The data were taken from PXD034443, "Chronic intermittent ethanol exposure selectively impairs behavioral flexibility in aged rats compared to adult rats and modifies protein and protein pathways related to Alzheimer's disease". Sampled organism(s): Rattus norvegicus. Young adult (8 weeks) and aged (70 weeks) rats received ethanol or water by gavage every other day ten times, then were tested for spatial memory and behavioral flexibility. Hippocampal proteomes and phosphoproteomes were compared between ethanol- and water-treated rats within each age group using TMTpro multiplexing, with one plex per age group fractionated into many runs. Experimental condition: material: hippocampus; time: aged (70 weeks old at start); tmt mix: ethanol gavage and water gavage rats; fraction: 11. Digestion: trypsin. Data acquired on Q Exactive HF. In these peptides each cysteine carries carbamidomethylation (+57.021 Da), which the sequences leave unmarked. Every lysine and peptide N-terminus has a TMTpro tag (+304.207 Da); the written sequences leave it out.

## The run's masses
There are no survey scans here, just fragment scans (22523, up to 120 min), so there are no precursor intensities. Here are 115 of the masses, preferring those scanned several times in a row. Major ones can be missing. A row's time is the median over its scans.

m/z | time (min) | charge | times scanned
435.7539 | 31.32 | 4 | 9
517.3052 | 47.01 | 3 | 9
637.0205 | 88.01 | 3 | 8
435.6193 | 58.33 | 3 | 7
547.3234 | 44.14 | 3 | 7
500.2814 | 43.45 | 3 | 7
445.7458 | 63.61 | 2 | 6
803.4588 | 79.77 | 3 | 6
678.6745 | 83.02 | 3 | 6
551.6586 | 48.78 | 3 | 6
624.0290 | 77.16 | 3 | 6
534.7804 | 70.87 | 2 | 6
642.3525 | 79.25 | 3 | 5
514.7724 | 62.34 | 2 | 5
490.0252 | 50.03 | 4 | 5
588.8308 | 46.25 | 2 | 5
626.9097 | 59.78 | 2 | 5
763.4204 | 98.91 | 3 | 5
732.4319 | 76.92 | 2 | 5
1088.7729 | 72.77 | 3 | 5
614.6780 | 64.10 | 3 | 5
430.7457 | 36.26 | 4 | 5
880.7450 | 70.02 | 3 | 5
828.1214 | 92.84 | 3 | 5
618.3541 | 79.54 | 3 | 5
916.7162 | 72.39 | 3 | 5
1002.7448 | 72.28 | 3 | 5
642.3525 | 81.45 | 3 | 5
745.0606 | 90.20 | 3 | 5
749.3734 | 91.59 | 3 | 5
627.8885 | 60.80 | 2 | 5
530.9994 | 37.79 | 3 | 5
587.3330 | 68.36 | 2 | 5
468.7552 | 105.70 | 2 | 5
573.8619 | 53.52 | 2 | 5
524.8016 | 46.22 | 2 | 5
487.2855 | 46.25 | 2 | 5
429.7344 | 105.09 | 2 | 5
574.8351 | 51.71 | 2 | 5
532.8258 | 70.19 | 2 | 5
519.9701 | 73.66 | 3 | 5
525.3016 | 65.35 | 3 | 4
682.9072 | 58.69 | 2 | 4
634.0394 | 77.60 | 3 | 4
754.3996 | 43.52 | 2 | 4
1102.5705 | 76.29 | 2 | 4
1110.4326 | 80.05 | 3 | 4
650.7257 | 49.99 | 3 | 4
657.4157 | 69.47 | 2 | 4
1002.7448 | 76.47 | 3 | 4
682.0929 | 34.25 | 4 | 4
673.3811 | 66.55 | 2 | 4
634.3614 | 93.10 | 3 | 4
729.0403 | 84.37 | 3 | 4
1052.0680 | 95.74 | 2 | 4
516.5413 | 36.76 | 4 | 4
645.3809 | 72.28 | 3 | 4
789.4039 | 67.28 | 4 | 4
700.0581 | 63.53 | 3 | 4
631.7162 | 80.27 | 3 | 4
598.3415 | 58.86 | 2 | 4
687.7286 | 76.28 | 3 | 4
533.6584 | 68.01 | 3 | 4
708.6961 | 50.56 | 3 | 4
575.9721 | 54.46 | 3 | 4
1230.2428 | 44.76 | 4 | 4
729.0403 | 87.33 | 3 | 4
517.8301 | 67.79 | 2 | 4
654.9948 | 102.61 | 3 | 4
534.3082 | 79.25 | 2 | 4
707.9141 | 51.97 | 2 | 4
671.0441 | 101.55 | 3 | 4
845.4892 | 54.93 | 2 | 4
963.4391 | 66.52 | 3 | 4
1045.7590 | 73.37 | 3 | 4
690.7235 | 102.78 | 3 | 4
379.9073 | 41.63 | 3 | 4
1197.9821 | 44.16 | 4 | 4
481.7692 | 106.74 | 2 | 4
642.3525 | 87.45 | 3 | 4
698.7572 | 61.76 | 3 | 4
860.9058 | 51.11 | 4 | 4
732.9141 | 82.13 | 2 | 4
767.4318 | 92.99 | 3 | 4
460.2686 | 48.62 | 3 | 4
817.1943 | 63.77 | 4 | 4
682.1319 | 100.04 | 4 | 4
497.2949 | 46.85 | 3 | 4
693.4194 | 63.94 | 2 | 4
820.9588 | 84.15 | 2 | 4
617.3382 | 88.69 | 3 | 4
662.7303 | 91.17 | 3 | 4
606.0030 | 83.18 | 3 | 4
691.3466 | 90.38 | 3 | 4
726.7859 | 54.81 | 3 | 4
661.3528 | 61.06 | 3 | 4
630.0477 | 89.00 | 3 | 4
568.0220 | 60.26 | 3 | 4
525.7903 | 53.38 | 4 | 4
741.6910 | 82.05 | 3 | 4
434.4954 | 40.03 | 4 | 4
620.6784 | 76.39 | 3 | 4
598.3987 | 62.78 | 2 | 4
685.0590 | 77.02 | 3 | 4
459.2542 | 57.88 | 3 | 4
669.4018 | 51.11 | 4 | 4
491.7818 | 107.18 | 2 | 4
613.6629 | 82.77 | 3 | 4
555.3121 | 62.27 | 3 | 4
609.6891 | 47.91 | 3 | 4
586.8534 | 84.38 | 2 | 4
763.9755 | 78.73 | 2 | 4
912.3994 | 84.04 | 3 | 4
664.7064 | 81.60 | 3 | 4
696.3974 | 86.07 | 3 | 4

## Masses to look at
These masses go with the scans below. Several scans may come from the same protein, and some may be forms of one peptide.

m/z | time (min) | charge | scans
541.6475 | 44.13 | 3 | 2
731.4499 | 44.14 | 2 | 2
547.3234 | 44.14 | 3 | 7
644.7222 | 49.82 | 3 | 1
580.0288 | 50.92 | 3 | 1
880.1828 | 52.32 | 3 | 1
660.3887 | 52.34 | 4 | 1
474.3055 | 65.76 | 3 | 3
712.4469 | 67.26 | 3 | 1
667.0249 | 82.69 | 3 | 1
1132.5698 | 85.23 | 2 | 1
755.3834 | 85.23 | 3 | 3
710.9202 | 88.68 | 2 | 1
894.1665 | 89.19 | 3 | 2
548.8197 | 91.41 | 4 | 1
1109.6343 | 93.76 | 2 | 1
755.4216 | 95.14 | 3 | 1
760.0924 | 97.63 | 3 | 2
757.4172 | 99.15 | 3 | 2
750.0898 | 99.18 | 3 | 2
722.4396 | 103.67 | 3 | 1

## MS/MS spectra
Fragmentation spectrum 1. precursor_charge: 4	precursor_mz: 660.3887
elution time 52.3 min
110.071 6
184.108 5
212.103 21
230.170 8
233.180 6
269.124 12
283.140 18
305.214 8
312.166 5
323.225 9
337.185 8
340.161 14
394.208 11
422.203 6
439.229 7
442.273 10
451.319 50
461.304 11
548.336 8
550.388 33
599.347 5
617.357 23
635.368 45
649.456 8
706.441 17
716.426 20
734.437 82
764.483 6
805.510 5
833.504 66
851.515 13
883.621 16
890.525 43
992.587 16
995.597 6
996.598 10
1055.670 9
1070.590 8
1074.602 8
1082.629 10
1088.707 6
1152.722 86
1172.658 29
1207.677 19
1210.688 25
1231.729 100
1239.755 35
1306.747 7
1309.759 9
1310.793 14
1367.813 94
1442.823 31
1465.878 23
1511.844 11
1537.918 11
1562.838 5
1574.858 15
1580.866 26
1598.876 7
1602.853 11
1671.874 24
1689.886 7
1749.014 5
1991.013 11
Marked peaks: 184.11 (PN-28 internal) | 212.10 (PN internal) | 269.12 (GPN internal) | 283.14 (PNA internal) | 305.21 (whole tag) | 340.16 (GPNA internal) | 439.23 (PNAVG internal) | 451.32 (y1) | 461.30 (b2) | 548.34 (b3) | 617.36 (b4-18) | 635.37 (b4) | 706.44 (a5) | 716.43 (b5-18) | 734.44 (b5) | 805.51 (a6) | 833.50 (b6) | 883.62 (y2) | 890.53 (b7) | 1055.67 (y4) | 1152.72 (y5) | 1172.66 (b10) | 1239.76 (y6) | 1310.79 (y7) | 1367.81 (y8) | 1537.92 (y10) | 1749.01 (y12)
Candidate peptides:
  GVSSVVGPNAVGASPGDKK, confident

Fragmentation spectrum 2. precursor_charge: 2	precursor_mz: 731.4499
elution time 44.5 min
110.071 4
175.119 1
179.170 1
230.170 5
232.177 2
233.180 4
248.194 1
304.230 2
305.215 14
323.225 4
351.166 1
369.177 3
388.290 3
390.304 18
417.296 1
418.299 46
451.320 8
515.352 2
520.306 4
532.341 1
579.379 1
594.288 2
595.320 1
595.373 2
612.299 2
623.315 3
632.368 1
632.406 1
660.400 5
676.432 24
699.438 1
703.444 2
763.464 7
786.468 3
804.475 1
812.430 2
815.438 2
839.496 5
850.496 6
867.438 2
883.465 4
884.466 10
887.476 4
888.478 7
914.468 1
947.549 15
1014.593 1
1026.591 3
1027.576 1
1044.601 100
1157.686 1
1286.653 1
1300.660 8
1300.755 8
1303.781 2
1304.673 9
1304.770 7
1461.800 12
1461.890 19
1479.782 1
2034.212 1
Marked peaks: 305.22 (whole tag) | 369.18 (PPSS internal) | 390.30 (a1) | 418.30 (b1) | 451.32 (y1) | 515.35 (b2) | 579.38 (y2) | 594.29 (PPSSPQ internal) | 676.43 (y3) | 699.44 (b4) | 763.46 (y4) | 786.47 (b5) | 850.50 (y5) | 947.55 (y6) | 1026.59 (y7-18) | 1027.58 (y7-17) | 1044.60 (y7) | 1461.89 (p)
Candidate peptides:
  LPPSSPQK, confident

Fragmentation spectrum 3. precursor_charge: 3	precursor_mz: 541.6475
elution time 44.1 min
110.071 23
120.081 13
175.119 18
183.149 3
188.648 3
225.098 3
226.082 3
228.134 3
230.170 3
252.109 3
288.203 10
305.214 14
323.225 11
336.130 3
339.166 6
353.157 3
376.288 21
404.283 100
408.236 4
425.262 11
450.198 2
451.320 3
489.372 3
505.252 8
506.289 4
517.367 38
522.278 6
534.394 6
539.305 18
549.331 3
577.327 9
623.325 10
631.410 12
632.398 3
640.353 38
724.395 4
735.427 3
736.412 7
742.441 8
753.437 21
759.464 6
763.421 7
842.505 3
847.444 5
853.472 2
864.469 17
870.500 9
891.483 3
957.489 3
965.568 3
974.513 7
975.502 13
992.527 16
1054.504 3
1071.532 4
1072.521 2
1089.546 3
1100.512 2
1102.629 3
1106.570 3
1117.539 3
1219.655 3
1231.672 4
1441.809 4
Marked peaks: 110.07 (imm(H)) | 175.12 (y1) | 228.13 (LN internal) | 252.11 (NH internal) | 288.20 (y2) | 305.21 (whole tag) | 353.16 (TNH internal) | 376.29 (a1) | 404.28 (b1) | 408.24 (y3-17) | 425.26 (y3) | 489.37 (a2) | 517.37 (b2) | 522.28 (y4-17) | 539.31 (y4) | 623.33 (y5-17) | 631.41 (b3) | 640.35 (y5) | 735.43 (y6-18) | 736.41 (y6-17) | 742.44 (b4-17) | 753.44 (y6) | 759.46 (b4) | 842.51 (a5) | 847.44 (y7-17) | 853.47 (b5-17) | 864.47 (y7) | 870.50 (b5) | 965.57 (b6-18) | 974.51 (y8-18) | 975.50 (y8-17) | 992.53 (y8) | 1089.55 (y9-17) | 1106.57 (y9) | 1219.66 (y10)
Candidate peptides:
  VLNQQ[Ammonia-loss]LTNHIR, leaning

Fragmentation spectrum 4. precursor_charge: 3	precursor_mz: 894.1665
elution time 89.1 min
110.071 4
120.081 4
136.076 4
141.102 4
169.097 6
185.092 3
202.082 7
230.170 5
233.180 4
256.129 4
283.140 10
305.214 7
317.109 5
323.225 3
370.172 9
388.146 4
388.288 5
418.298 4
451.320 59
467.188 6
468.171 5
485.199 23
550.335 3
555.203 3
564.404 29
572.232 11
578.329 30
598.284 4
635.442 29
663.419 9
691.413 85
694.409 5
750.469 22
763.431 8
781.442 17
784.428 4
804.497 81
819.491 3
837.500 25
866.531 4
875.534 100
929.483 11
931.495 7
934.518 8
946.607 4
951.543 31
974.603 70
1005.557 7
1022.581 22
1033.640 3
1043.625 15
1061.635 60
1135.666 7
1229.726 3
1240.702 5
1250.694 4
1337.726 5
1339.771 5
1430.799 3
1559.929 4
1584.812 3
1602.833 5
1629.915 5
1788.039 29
Marked peaks: 141.10 (PA-28 internal) | 169.10 (PA internal) | 185.09 (SP internal) | 202.08 (NS internal) | 256.13 (SPA internal) | 283.14 (PAN internal) | 305.21 (whole tag) | 317.11 (NSD internal) | 370.17 (SPAN internal) | 388.15 (ANSD internal) | 451.32 (y1) | 485.20 (PANSD internal) | 550.34 (a2) | 564.40 (y2) | 578.33 (b2) | 598.28 (PANSDL internal) | 635.44 (y3) | 663.42 (a3) | 691.41 (b3) | 750.47 (y4) | 804.50 (b4) | 819.49 (y5-18) | 837.50 (y5) | 875.53 (b5) | 934.52 (y6-17) | 946.61 (a6) | 951.54 (y6) | 974.60 (b6) | 1005.56 (y7-17) | 1022.58 (y7) | 1033.64 (a7) | 1043.63 (b7-18) | 1061.64 (b7) | 1135.67 (y8) | 1229.73 (b9) | 1250.69 (y9) | 1337.73 (y10) | 1430.80 (b11) | 1602.83 (y13-17)
Candidate peptides:
  CLILAVSPANSDLANSDALK, confident

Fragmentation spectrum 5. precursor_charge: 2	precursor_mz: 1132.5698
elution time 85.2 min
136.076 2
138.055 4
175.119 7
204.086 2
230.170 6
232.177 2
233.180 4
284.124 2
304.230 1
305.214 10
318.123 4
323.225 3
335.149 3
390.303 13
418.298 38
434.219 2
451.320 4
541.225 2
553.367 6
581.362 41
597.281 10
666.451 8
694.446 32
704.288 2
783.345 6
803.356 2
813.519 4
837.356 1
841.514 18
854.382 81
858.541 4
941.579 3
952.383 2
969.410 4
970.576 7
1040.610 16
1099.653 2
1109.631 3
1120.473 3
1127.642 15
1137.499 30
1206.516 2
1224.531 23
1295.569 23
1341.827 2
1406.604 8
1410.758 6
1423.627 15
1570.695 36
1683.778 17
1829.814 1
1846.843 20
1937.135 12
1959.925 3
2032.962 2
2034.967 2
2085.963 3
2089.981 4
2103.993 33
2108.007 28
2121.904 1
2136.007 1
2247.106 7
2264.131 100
Marked peaks: 136.08 (imm(Y)) | 175.12 (y1) | 284.12 (PAD internal) | 305.21 (whole tag) | 318.12 (y2-17) | 335.15 (y2) | 390.30 (a1) | 418.30 (b1) | 434.22 (y3) | 541.23 (PADAGE internal) | 553.37 (a2) | 581.36 (b2) | 597.28 (y4) | 666.45 (a3) | 694.45 (b3) | 783.35 (y6) | 813.52 (a4) | 837.36 (y7-17) | 841.51 (b4) | 854.38 (y7) | 952.38 (y8-17) | 969.41 (y8) | 1040.61 (b6) | 1099.65 (a7) | 1109.63 (b7-18) | 1120.47 (y10-17) | 1127.64 (b7) | 1137.50 (y10) | 1206.52 (y11-18) | 1224.53 (y11) | 1295.57 (y12) | 1406.60 (y13-17) | 1410.76 (b10) | 1423.63 (y13) | 1570.70 (y14) | 1683.78 (y15) | 1829.81 (y16-17) | 1846.84 (y16) | 2264.13 (p)
Candidate peptides:
  LYIFQASPADAGEYVCR, confident

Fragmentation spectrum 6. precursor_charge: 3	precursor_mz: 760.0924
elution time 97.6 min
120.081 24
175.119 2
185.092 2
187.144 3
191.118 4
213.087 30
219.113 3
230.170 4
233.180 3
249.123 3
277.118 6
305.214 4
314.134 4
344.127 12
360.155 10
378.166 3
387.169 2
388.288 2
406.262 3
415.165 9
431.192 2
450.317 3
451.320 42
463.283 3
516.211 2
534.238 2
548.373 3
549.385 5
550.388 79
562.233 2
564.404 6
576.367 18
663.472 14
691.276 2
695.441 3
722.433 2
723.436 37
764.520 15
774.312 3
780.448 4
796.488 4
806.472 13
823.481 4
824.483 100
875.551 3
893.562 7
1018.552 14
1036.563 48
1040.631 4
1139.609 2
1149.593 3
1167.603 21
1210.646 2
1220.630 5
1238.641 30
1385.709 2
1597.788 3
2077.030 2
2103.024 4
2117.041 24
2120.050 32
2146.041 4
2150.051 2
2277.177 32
Marked peaks: 120.08 (imm(F)) | 185.09 (PD-28 internal) | 191.12 (AF-28 internal) | 213.09 (PD internal) | 219.11 (AF internal) | 249.12 (FT internal) | 277.12 (FE internal) | 305.21 (whole tag) | 314.13 (TPD internal) | 344.13 (PDM internal) | 360.16 (FET-18 internal) | 378.17 (FET internal) | 406.26 (b1) | 415.17 (PDMA internal) | 451.32 (y1) | 463.28 (b2) | 548.37 (a3) | 550.39 (y2) | 562.23 (PDMAF internal) | 576.37 (b3) | 663.47 (y3) | 691.28 (PDMAFE internal) | 695.44 (a4) | 723.44 (b4) | 764.52 (y4) | 796.49 (a5) | 806.47 (b5-18) | 824.48 (b5) | 875.55 (y5-18) | 893.56 (y5) | 1018.55 (b7-18) | 1036.56 (b7) | 1040.63 (y6) | 1139.61 (a8) | 1149.59 (b8-18) | 1167.60 (b8) | 1210.65 (a9) | 1220.63 (b9-18) | 1238.64 (b9) | 1385.71 (b10) | 1597.79 (b12-18)
Candidate peptides:
  TGLFTPDMAFETIVK, confident

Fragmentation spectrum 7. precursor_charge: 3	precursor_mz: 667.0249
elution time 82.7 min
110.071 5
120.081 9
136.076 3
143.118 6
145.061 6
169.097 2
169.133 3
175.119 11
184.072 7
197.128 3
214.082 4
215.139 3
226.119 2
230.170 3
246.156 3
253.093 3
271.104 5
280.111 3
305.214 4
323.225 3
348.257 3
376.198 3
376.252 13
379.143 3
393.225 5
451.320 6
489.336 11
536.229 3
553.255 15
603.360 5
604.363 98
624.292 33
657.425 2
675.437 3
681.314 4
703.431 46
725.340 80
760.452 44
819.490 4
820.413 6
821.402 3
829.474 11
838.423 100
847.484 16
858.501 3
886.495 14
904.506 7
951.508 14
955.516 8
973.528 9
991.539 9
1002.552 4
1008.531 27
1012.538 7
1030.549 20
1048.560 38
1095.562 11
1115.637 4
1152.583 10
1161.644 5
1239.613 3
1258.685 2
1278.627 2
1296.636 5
Marked peaks: 120.08 (imm(F)) | 145.06 (GS internal) | 175.12 (y1) | 197.13 (LT-18 internal) | 215.14 (LT internal) | 246.16 (y2) | 305.21 (whole tag) | 348.26 (a1) | 376.20 (y3-17) | 376.25 (b1) | 379.14 (ACF internal) | 393.23 (y3) | 489.34 (b2) | 536.23 (y4-17) | 553.26 (y4) | 604.36 (b3) | 624.29 (y5) | 675.44 (a4) | 703.43 (b4) | 725.34 (y6) | 760.45 (b5) | 819.49 (a6) | 820.41 (y7-18) | 821.40 (y7-17) | 829.47 (b6-18) | 838.42 (y7) | 847.48 (b6) | 886.50 (b7-18) | 904.51 (b7) | 951.51 (y8) | 973.53 (b8-18) | 991.54 (b8) | 1008.53 (y9) | 1030.55 (b9-18) | 1048.56 (b9) | 1095.56 (y10) | 1152.58 (y11) | 1161.64 (b10) | 1239.61 (y12) | 1278.63 (y13-18) | 1296.64 (y13)
Candidate peptides:
  ALDVGSGSGILTACFAR, confident

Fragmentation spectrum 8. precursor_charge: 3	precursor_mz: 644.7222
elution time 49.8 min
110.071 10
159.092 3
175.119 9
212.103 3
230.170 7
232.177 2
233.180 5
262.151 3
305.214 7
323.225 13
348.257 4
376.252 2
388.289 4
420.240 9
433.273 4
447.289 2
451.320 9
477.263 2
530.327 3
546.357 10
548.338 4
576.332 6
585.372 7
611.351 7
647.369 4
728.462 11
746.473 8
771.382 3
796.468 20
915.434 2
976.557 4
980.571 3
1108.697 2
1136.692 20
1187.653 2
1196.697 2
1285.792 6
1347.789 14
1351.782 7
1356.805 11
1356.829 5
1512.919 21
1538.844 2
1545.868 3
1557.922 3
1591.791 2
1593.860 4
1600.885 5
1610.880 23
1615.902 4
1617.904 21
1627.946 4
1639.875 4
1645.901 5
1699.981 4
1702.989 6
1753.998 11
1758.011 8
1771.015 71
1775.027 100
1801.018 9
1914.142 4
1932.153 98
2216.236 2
Marked peaks: 175.12 (y1) | 262.15 (y2) | 305.21 (whole tag) | 420.24 (b1) | 477.26 (b2) | 548.34 (a3) | 576.33 (b3) | 585.37 (y5) | 647.37 (b4) | 796.47 (y7) | 1108.70 (a6) | 1136.69 (b6) | 1285.79 (y9) | 1347.79 (b8) | 1356.83 (y10) | 1512.92 (y12) | 1557.92 (b10) | 1932.15 (p)
Candidate peptides:
  DGVAGKPNPLLSR, confident

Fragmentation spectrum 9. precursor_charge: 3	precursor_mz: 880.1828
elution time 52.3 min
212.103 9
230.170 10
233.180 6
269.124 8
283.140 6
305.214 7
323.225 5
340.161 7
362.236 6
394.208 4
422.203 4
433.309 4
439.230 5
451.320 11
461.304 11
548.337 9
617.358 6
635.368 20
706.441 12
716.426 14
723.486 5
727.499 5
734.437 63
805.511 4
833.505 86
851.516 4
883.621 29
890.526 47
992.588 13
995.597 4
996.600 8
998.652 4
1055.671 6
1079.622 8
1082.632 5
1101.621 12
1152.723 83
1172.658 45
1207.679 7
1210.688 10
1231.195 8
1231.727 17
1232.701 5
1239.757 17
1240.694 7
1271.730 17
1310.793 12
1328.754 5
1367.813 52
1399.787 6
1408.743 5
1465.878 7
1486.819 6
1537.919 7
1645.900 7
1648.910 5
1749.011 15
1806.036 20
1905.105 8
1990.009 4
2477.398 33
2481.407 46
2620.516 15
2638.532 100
Same neutral mass as scan 1, at another charge and at about the same time. Shared peaks include that scan's y2, y4, y5, y6, y7, y8, y10 and y12.
Marked peaks: 212.10 (PN internal) | 269.12 (GPN internal) | 283.14 (PNA internal) | 305.21 (whole tag) | 340.16 (GPNA internal) | 362.24 (b1) | 433.31 (a2) | 439.23 (PNAVG internal) | 451.32 (y1) | 461.30 (b2) | 548.34 (b3) | 617.36 (b4-18) | 635.37 (b4) | 706.44 (a5) | 716.43 (b5-18) | 734.44 (b5) | 805.51 (a6) | 833.51 (b6) | 883.62 (y2) | 890.53 (b7) | 998.65 (y3) | 1055.67 (y4) | 1101.62 (b9) | 1152.72 (y5) | 1172.66 (b10) | 1239.76 (y6) | 1271.73 (b11) | 1310.79 (y7) | 1328.75 (b12) | 1367.81 (y8) | 1399.79 (b13) | 1486.82 (b14) | 1537.92 (y10) | 1749.01 (y12) | 1806.04 (y13) | 1905.11 (y14) | 2638.53 (p)
Candidate peptides:
  GVSSVVGPNAVGASPGDKK, confident

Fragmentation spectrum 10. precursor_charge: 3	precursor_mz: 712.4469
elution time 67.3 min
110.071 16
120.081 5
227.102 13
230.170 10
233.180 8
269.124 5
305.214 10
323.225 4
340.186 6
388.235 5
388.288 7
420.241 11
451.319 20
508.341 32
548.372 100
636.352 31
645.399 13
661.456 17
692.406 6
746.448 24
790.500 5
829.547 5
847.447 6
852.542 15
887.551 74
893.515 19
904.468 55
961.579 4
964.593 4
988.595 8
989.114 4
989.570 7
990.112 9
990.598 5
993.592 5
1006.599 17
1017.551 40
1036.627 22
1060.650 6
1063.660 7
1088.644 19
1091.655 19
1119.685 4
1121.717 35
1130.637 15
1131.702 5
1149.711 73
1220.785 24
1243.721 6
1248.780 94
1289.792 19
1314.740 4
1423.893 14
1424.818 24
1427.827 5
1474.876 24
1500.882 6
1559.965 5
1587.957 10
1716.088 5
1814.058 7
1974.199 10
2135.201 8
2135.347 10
Marked peaks: 227.10 (PE internal) | 305.21 (whole tag) | 340.19 (PEL internal) | 420.24 (b1) | 451.32 (y1) | 548.37 (y2) | 661.46 (y3) | 790.50 (y4) | 852.54 (b2) | 887.55 (y5) | 1036.63 (b4) | 1121.72 (a5) | 1131.70 (b5-18) | 1149.71 (b5) | 1220.79 (a6) | 1248.78 (b6) | 1474.88 (b8) | 1559.97 (a9) | 1587.96 (b9) | 1716.09 (y10)
Candidate peptides:
  DKPSLVPELPK, confident

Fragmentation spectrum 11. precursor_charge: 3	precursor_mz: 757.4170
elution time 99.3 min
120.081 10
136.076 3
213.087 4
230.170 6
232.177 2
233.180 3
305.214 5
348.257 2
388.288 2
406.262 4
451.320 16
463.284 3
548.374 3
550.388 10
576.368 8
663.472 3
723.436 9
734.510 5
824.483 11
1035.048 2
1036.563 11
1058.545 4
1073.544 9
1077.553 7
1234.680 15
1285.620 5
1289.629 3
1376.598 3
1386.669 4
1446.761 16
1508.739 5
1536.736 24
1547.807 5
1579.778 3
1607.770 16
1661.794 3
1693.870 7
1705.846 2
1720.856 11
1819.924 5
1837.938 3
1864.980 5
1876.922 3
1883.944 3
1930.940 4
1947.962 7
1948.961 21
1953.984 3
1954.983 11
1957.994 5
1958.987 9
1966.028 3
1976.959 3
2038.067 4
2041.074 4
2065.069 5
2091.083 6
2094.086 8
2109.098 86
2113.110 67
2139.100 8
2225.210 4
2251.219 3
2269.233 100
Marked peaks: 120.08 (imm(F)) | 305.21 (whole tag) | 406.26 (b1) | 451.32 (y1) | 463.28 (b2) | 548.37 (a3) | 550.39 (y2) | 576.37 (b3) | 663.47 (y3) | 723.44 (b4) | 734.51 (y4) | 824.48 (b5) | 1036.56 (b7) | 1234.68 (y8) | 1446.76 (y10) | 1508.74 (a11) | 1536.74 (b11) | 1547.81 (y11) | 1579.78 (a12) | 1607.77 (b12) | 1720.86 (b13) | 1819.92 (b14) | 1864.98 (y14)
Candidate peptides:
  TGLFTPDMAFEAIVK and a sodium ion in place of a proton (+21.982 Da), position not fixed by the fragments, fairly confident

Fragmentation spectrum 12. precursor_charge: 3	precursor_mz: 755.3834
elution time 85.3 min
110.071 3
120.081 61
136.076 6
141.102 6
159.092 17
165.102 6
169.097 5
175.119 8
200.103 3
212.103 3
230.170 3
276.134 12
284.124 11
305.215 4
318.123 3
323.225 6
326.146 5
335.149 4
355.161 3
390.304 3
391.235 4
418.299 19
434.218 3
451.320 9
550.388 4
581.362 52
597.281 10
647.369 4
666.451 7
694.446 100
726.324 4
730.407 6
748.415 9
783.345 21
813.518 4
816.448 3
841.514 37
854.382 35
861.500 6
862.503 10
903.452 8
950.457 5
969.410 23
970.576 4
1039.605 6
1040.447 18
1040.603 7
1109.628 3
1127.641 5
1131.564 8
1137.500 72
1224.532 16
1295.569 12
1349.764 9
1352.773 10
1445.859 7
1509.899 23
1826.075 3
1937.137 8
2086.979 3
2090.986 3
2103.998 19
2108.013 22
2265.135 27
The same neutral mass as scan 5, in a different charge state and at about the same time. Shared peaks include scan 5's y3, y4, y6, y7, y8, y10, y11 and y12.
Marked peaks: 120.08 (imm(F)) | 136.08 (imm(Y)) | 141.10 (PA-28 internal) | 169.10 (PA internal) | 175.12 (y1) | 200.10 (QA internal) | 276.13 (FQ internal) | 284.12 (PAD internal) | 305.22 (whole tag) | 318.12 (y2-17) | 335.15 (y2) | 355.16 (PADA internal) | 390.30 (a1) | 418.30 (b1) | 434.22 (y3) | 581.36 (b2) | 597.28 (y4) | 666.45 (a3) | 694.45 (b3) | 726.32 (y5) | 783.35 (y6) | 813.52 (a4) | 841.51 (b4) | 854.38 (y7) | 969.41 (y8) | 1040.45 (y9) | 1040.60 (b6) | 1109.63 (b7-18) | 1127.64 (b7) | 1137.50 (y10) | 1224.53 (y11) | 1295.57 (y12)
Candidate peptides:
  LYIFQASPADAGEYVCR, confident

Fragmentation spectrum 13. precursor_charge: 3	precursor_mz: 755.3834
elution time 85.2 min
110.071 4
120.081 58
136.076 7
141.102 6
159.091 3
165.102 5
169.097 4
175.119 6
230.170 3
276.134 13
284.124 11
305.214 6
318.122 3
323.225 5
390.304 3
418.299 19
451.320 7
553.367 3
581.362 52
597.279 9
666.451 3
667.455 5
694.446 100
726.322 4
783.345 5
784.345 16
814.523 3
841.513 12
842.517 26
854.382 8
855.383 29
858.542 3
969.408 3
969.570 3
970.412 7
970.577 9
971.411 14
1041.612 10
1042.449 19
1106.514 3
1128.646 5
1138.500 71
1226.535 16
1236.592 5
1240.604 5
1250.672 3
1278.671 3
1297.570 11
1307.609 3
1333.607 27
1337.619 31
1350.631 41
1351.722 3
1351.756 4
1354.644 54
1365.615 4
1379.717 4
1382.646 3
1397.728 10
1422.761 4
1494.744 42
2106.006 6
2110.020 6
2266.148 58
Same precursor as scan 12 and at about the same time. The peaks in common include that scan's b3, b4, y1, y4, y5, y6, y7 and y8.
Marked peaks: 120.08 (imm(F)) | 136.08 (imm(Y)) | 175.12 (y1) | 284.12 (PAD internal) | 305.21 (whole tag) | 318.12 (y2-17) | 390.30 (a1) | 418.30 (b1) | 553.37 (a2) | 581.36 (b2) | 597.28 (y4) | 666.45 (a3) | 694.45 (b3) | 726.32 (y5) | 783.35 (y6) | 841.51 (b4) | 854.38 (y7) | 969.41 (y8) | 969.57 (b5)
Candidate peptides:
  LYIFQASPADAGEYVCR, confident

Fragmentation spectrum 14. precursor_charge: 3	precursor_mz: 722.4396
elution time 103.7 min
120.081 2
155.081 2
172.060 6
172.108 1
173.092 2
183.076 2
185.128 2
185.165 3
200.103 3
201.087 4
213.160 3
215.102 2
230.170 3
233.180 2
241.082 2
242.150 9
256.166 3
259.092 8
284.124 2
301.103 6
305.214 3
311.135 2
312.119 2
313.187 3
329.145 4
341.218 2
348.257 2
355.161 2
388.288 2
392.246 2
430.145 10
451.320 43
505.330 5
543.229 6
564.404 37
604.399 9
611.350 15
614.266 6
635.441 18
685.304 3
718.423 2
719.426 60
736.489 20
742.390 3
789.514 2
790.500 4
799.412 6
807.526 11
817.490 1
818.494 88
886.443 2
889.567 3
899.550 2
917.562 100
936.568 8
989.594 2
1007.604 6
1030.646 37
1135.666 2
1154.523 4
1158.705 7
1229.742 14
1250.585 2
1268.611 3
Marked peaks: 155.08 (AT-18 internal) | 172.11 (QA-28 internal) | 173.09 (AT internal) | 183.08 (AE-18 internal) | 185.13 (AL internal) | 185.17 (LV-28 internal) | 200.10 (QA internal) | 201.09 (AE internal) | 213.16 (LV internal) | 215.10 (VD internal) | 242.15 (LQ internal) | 305.21 (whole tag) | 311.14 (QAE-18 internal) | 313.19 (LQA internal) | 329.15 (QAE internal) | 341.22 (VLQ internal) | 392.25 (b1) | 451.32 (y1) | 505.33 (b2) | 564.40 (y2) | 604.40 (b3) | 635.44 (y3) | 719.43 (b4) | 736.49 (y4) | 789.51 (y5-18) | 790.50 (y5-17) | 807.53 (y5) | 818.49 (b5) | 889.57 (a6) | 899.55 (b6-18) | 917.56 (b6) | 936.57 (y6) | 989.59 (y7-18) | 1007.60 (y7) | 1030.65 (b7) | 1135.67 (y8) | 1158.71 (b8) | 1229.74 (b9)
Candidate peptides:
  SLVDVVLQAEATALK, confident

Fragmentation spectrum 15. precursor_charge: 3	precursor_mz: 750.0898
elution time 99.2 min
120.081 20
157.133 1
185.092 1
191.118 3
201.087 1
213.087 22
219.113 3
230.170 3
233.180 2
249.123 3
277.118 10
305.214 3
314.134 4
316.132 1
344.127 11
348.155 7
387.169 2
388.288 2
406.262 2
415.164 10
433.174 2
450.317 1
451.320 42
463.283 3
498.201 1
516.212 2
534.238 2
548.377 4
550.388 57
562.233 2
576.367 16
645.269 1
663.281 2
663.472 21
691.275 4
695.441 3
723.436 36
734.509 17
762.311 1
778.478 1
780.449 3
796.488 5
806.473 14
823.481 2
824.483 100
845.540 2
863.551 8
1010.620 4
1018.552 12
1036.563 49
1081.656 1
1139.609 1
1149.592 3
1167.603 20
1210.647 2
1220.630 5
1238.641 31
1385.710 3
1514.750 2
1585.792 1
Against scan 11, this peptide measures about 21.98 Da lighter. The peaks in common include scan 11's b3, b4, b5, b7, y1, y2, y3 and y4. Moved by the same mass: that scan's b11 to 1514.75, b12 to 1585.79.
Marked peaks: 120.08 (imm(F)) | 185.09 (PD-28 internal) | 191.12 (AF-28 internal) | 201.09 (EA internal) | 213.09 (PD internal) | 219.11 (AF internal) | 249.12 (FT internal) | 277.12 (FE internal) | 305.21 (whole tag) | 314.13 (TPD internal) | 344.13 (PDM internal) | 348.16 (AFE internal) | 406.26 (b1) | 415.16 (PDMA internal) | 451.32 (y1) | 463.28 (b2) | 548.38 (a3) | 550.39 (y2) | 562.23 (PDMAF internal) | 576.37 (b3) | 663.47 (y3) | 691.28 (PDMAFE internal) | 695.44 (a4) | 723.44 (b4) | 734.51 (y4) | 796.49 (a5) | 806.47 (b5-18) | 824.48 (b5) | 845.54 (y5-18) | 863.55 (y5) | 1010.62 (y6) | 1018.55 (b7-18) | 1036.56 (b7) | 1081.66 (y7) | 1139.61 (a8) | 1149.59 (b8-18) | 1167.60 (b8) | 1210.65 (a9) | 1220.63 (b9-18) | 1238.64 (b9) | 1385.71 (b10) | 1514.75 (b11) | 1585.79 (b12)
Candidate peptides:
  TGLFTPDMAFEAIVK, confident

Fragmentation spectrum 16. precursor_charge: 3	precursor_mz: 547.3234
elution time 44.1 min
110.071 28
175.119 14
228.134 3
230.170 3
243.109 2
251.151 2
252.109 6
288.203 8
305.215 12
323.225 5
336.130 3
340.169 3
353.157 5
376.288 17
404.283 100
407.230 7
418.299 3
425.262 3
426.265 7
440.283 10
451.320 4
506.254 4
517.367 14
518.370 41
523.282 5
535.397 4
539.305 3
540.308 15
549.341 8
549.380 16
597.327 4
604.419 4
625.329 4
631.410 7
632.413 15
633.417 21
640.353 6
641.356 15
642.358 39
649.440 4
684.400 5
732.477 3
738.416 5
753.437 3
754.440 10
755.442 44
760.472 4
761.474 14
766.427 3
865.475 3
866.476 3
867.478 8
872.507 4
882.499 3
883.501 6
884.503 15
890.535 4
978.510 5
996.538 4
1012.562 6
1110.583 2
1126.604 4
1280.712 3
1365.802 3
Marked peaks: 110.07 (imm(H)) | 175.12 (y1) | 288.20 (y2) | 305.22 (whole tag) | 353.16 (TNH internal) | 376.29 (a1) | 404.28 (b1) | 425.26 (y3) | 517.37 (b2) | 539.31 (y4) | 631.41 (b3) | 640.35 (y5) | 753.44 (y6)
Candidate peptides:
  VLNQQLTNHIR, confident

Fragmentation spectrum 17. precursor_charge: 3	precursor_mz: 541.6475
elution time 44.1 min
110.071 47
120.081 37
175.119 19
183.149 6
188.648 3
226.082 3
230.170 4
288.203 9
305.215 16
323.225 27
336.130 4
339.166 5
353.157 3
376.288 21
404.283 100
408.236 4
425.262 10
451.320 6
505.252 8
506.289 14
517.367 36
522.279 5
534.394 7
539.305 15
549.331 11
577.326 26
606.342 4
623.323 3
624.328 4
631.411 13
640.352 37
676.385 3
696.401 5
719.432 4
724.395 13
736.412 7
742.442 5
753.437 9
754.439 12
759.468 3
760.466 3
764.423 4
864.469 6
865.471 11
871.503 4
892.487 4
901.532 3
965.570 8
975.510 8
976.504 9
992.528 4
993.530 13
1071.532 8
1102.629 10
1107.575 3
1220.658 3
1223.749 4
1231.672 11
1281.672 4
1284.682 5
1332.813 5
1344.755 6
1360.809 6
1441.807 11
Marked peaks: 110.07 (imm(H)) | 175.12 (y1) | 288.20 (y2) | 305.22 (whole tag) | 353.16 (TNH internal) | 376.29 (a1) | 404.28 (b1) | 408.24 (y3-17) | 425.26 (y3) | 517.37 (b2) | 522.28 (y4-17) | 539.31 (y4) | 623.32 (y5-17) | 631.41 (b3) | 640.35 (y5) | 736.41 (y6-17) | 742.44 (b4-17) | 753.44 (y6) | 759.47 (b4) | 864.47 (y7) | 965.57 (b6-18) | 975.51 (y8-17) | 976.50 (y8-17 isotope) | 992.53 (y8)
Candidate peptides:
  VLNQQ[Ammonia-loss]LTNHIR, tentative
  VLNQ[Ammonia-loss]QLTNHIR, doubtful

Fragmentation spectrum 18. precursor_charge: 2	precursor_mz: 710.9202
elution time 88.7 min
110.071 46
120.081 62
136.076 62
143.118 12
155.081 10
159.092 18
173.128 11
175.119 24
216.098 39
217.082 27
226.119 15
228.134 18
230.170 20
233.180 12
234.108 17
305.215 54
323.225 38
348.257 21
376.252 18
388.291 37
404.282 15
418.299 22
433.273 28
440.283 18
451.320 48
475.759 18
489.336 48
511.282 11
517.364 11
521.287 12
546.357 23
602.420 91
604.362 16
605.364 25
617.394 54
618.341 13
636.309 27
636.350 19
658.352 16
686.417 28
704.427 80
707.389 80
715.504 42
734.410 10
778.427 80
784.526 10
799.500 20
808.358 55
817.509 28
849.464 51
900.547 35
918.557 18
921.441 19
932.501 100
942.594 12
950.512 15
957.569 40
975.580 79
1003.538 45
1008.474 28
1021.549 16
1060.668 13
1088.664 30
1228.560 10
Marked peaks: 216.10 (y2-18) | 217.08 (y2-17) | 234.11 (y2) | 305.22 (whole tag) | 433.27 (b1) | 546.36 (b2) | 617.39 (b3) | 686.42 (b4-18) | 704.43 (b4) | 799.50 (b5-18) | 817.51 (b5) | 900.55 (b6-18) | 918.56 (b6) | 957.57 (b7-18) | 975.58 (b7) | 1060.67 (a8) | 1088.66 (b8)
Candidate peptides:
  QIASLTGLVQS, confident

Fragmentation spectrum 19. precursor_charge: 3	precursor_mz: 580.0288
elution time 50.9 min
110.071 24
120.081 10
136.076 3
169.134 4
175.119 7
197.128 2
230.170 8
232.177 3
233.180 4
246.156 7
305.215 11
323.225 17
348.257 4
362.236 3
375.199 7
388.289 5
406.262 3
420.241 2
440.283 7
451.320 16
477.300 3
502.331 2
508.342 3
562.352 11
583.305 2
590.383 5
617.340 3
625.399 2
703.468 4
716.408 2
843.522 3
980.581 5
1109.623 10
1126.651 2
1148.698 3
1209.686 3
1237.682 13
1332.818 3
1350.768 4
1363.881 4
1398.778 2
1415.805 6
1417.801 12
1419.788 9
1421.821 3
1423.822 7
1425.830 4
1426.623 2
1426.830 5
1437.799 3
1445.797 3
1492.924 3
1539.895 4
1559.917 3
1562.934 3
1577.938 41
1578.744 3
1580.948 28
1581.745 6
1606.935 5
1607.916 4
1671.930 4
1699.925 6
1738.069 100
Marked peaks: 175.12 (y1) | 246.16 (y2) | 305.22 (whole tag) | 375.20 (y3) | 406.26 (b1) | 477.30 (b2) | 590.38 (b3) | 703.47 (b4) | 1148.70 (y7) | 1332.82 (y9) | 1363.88 (b7) | 1492.92 (b8) | 1738.07 (p)
Candidate peptides:
  TAILIKDEAR, fairly confident

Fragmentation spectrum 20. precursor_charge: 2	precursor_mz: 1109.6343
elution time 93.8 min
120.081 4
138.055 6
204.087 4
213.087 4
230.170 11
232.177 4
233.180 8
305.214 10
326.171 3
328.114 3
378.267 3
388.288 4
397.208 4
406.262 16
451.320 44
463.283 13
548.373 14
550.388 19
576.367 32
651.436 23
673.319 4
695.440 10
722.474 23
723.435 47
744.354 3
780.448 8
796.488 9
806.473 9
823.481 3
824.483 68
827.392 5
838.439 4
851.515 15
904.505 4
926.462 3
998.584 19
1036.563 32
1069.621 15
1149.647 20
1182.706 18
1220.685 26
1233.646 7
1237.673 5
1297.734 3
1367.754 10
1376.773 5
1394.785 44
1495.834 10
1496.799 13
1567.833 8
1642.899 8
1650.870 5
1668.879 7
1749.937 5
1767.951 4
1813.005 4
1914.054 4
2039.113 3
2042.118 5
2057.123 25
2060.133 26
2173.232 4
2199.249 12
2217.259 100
Marked peaks: 120.08 (imm(F)) | 213.09 (PD internal) | 305.21 (whole tag) | 326.17 (PDL internal) | 378.27 (a1) | 397.21 (PDLA internal) | 406.26 (b1) | 451.32 (y1) | 463.28 (b2) | 548.37 (a3) | 550.39 (y2) | 576.37 (b3) | 651.44 (y3) | 673.32 (PDLAFE internal) | 695.44 (a4) | 722.47 (y4) | 723.44 (b4) | 796.49 (a5) | 806.47 (b5-18) | 824.48 (b5) | 851.52 (y5) | 998.58 (y6) | 1036.56 (b7) | 1069.62 (y7) | 1149.65 (b8) | 1182.71 (y8) | 1220.69 (b9) | 1297.73 (y9) | 1367.75 (b10) | 1376.77 (y10-18) | 1394.79 (y10) | 1495.83 (y11) | 1496.80 (b11) | 1567.83 (b12) | 1642.90 (y12) | 1650.87 (b13-18) | 1668.88 (b13) | 1749.94 (b14-18) | 1767.95 (b14) | 1813.01 (y14)
Candidate peptides:
  TGLFTPDLAFEATVK, confident

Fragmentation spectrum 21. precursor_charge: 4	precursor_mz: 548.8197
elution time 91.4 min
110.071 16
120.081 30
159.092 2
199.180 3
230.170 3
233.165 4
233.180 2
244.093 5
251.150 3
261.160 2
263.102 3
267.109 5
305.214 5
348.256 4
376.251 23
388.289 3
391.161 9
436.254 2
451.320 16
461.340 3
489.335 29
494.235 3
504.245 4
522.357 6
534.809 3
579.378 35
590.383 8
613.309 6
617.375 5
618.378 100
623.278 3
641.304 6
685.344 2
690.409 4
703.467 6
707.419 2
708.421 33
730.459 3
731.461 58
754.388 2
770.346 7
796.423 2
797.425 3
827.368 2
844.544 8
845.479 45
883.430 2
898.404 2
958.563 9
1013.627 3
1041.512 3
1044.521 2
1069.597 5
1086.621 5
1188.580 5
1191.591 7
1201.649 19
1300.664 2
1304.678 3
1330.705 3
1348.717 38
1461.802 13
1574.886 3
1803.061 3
Marked peaks: 110.07 (imm(H)) | 120.08 (imm(F)) | 233.17 (LF-28 internal) | 244.09 (DQ internal) | 251.15 (LH internal) | 261.16 (LF internal) | 263.10 (FD internal) | 267.11 (HE internal) | 305.21 (whole tag) | 348.26 (a1) | 376.25 (b1) | 391.16 (FDQ internal) | 451.32 (y1) | 461.34 (a2) | 489.34 (b2) | 494.24 (DQLH internal) | 504.25 (LFDQ internal) | 522.36 (y2) | 534.81 (y7-18(2+)) | 579.38 (y3) | 590.38 (a3) | 618.38 (b3) | 690.41 (y4-18) | 703.47 (a4) | 708.42 (y4) | 731.46 (b4) | 844.54 (b5) | 845.48 (y5) | 958.56 (y6) | 1069.60 (y7-17) | 1086.62 (y7) | 1201.65 (y8) | 1330.71 (y9-18) | 1348.72 (y9) | 1461.80 (y10) | 1574.89 (y11)
Candidate peptides:
  ALELLFDQLHEGAK, confident

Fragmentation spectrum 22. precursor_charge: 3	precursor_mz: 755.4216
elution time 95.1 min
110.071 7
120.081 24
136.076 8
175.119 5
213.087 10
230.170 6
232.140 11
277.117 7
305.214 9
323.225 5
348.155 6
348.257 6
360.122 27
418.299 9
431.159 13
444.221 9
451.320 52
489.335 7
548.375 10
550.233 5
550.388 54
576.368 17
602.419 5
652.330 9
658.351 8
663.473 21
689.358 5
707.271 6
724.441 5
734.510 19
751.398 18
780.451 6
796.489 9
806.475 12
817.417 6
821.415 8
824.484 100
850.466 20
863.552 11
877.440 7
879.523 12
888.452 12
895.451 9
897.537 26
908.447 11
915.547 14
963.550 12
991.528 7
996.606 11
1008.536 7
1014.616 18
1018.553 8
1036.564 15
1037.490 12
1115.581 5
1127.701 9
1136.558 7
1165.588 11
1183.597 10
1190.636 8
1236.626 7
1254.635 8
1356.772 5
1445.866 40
Compared with scan 15, this peptide measures about 16.00 Da heavier. Shared peaks include scan 15's b3, b5, b7, y1, y2, y3, y4 and y5. Shifted by that mass: scan 15's b8 to 1183.60, b9 to 1254.64.
Marked peaks: 120.08 (imm(F)) | 213.09 (PD internal) | 277.12 (FE internal) | 305.21 (whole tag) | 348.16 (AFE internal) | 360.12 (PDM[Oxidation] internal) | 431.16 (PDM[Oxidation]A internal) | 451.32 (y1) | 548.38 (a3) | 550.39 (y2) | 576.37 (b3) | 663.47 (y3) | 707.27 (PDM[Oxidation]AFE internal) | 734.51 (y4) | 796.49 (a5) | 806.48 (b5-18) | 824.48 (b5) | 863.55 (y5) | 1018.55 (b7-18) | 1036.56 (b7) | 1165.59 (b8-18) | 1183.60 (b8) | 1190.64 (b9-64) | 1236.63 (b9-18) | 1254.64 (b9)
Candidate peptides:
  TGLFTPDM[Oxidation]AFEAIVK, confident

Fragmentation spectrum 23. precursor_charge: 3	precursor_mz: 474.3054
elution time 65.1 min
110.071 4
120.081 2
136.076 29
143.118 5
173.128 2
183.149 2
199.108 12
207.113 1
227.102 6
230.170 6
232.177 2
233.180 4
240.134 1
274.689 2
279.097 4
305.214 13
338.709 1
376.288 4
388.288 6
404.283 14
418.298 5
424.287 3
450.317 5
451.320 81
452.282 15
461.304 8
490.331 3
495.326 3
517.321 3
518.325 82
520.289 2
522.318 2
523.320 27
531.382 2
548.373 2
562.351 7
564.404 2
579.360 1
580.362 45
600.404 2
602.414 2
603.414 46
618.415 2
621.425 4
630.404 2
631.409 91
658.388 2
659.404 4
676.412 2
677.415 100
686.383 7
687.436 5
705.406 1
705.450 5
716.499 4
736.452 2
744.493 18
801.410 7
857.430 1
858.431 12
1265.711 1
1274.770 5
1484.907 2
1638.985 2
Marked peaks: 199.11 (PE-28 internal) | 227.10 (PE internal) | 305.21 (whole tag) | 376.29 (a1) | 404.28 (b1) | 451.32 (y1) | 461.30 (b2) | 490.33 (a3) | 518.33 (b3) | 562.35 (y2-18) | 580.36 (y2) | 603.41 (a4) | 631.41 (b4) | 659.40 (y3-18) | 677.42 (y3) | 716.50 (a5) | 744.49 (b5)
Candidate peptides:
  VGGILPEK, confident

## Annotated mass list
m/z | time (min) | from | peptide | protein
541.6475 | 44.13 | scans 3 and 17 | VLNQQ[Ammonia-loss]LTNHIR (uncertain) | Dnm1 (or a close relative), if the peptide is right
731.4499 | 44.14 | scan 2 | LPPSSPQK | Srcin1
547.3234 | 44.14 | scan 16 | VLNQQLTNHIR | Dnm1 (or a close relative)
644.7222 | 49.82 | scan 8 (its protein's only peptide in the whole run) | DGVAGKPNPLLSR | Zfp385a (rests on one peptide)
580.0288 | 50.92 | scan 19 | TAILIKDEAR | Srcin1
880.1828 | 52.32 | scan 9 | GVSSVVGPNAVGASPGDKK | Dis3l2
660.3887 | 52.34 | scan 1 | GVSSVVGPNAVGASPGDKK | Dis3l2
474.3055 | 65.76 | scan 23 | VGGILPEK | Hspg2
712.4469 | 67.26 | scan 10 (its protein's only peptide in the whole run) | DKPSLVPELPK | Cspg5 (rests on one peptide)
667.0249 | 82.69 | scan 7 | ALDVGSGSGILTACFAR | Pcmt1
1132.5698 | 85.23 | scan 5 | LYIFQASPADAGEYVCR | Hspg2
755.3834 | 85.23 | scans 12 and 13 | LYIFQASPADAGEYVCR | Hspg2
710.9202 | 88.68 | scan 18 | QIASLTGLVQS | Srcin1
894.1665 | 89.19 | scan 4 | CLILAVSPANSDLANSDALK | Dnm1
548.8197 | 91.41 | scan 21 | ALELLFDQLHEGAK | Pcmt1
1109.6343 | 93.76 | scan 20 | TGLFTPDLAFEATVK | Dnm1
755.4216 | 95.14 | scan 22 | TGLFTPDM[Oxidation]AFEAIVK | Dnm3 (or a close relative)
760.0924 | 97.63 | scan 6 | TGLFTPDMAFETIVK | a variant or close relative of Dnm1
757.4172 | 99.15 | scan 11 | TGLFTPDMAFEAIVK + a sodium ion in place of a proton (+21.982 Da) (site open) | Dnm3 (or a close relative)
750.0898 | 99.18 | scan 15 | TGLFTPDMAFEAIVK | Dnm3 (or a close relative)
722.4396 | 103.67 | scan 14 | SLVDVVLQAEATALK | Dis3l2

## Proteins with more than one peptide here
- Scans 1, 9 and 14: 2 peptides of DIS3-like exonuclease 2 (Dis3l2, A0A0G2K6W6). These scans cover residues 18-36 and 850-864 of its 890 residues.
- Scans 2, 18 and 19: 3 peptides of SRC kinase signaling inhibitor 1 (Srcin1, Q9QXY2). These scans cover residues 263-272, 504-511 and 609-619 of its 1197 residues.
- Scans 4, 6, 16 and 20: 4 peptides of Dynamin-1 (Dnm1, P21575) or of its close relatives. Scans 3 and 17 may belong here too.
- Scans 5, 12, 13 and 23: 2 peptides of Heparan sulfate proteoglycan 2 (Hspg2, F1LTJ5). These scans cover residues 2312-2328 and 3347-3354 of its 4408 residues.
- Scans 7 and 21: 2 peptides of Protein-L-isoaspartate(D-aspartate) O-methyltransferase (Pcmt1, P22062). These scans cover residues 68-98 of its 227 residues.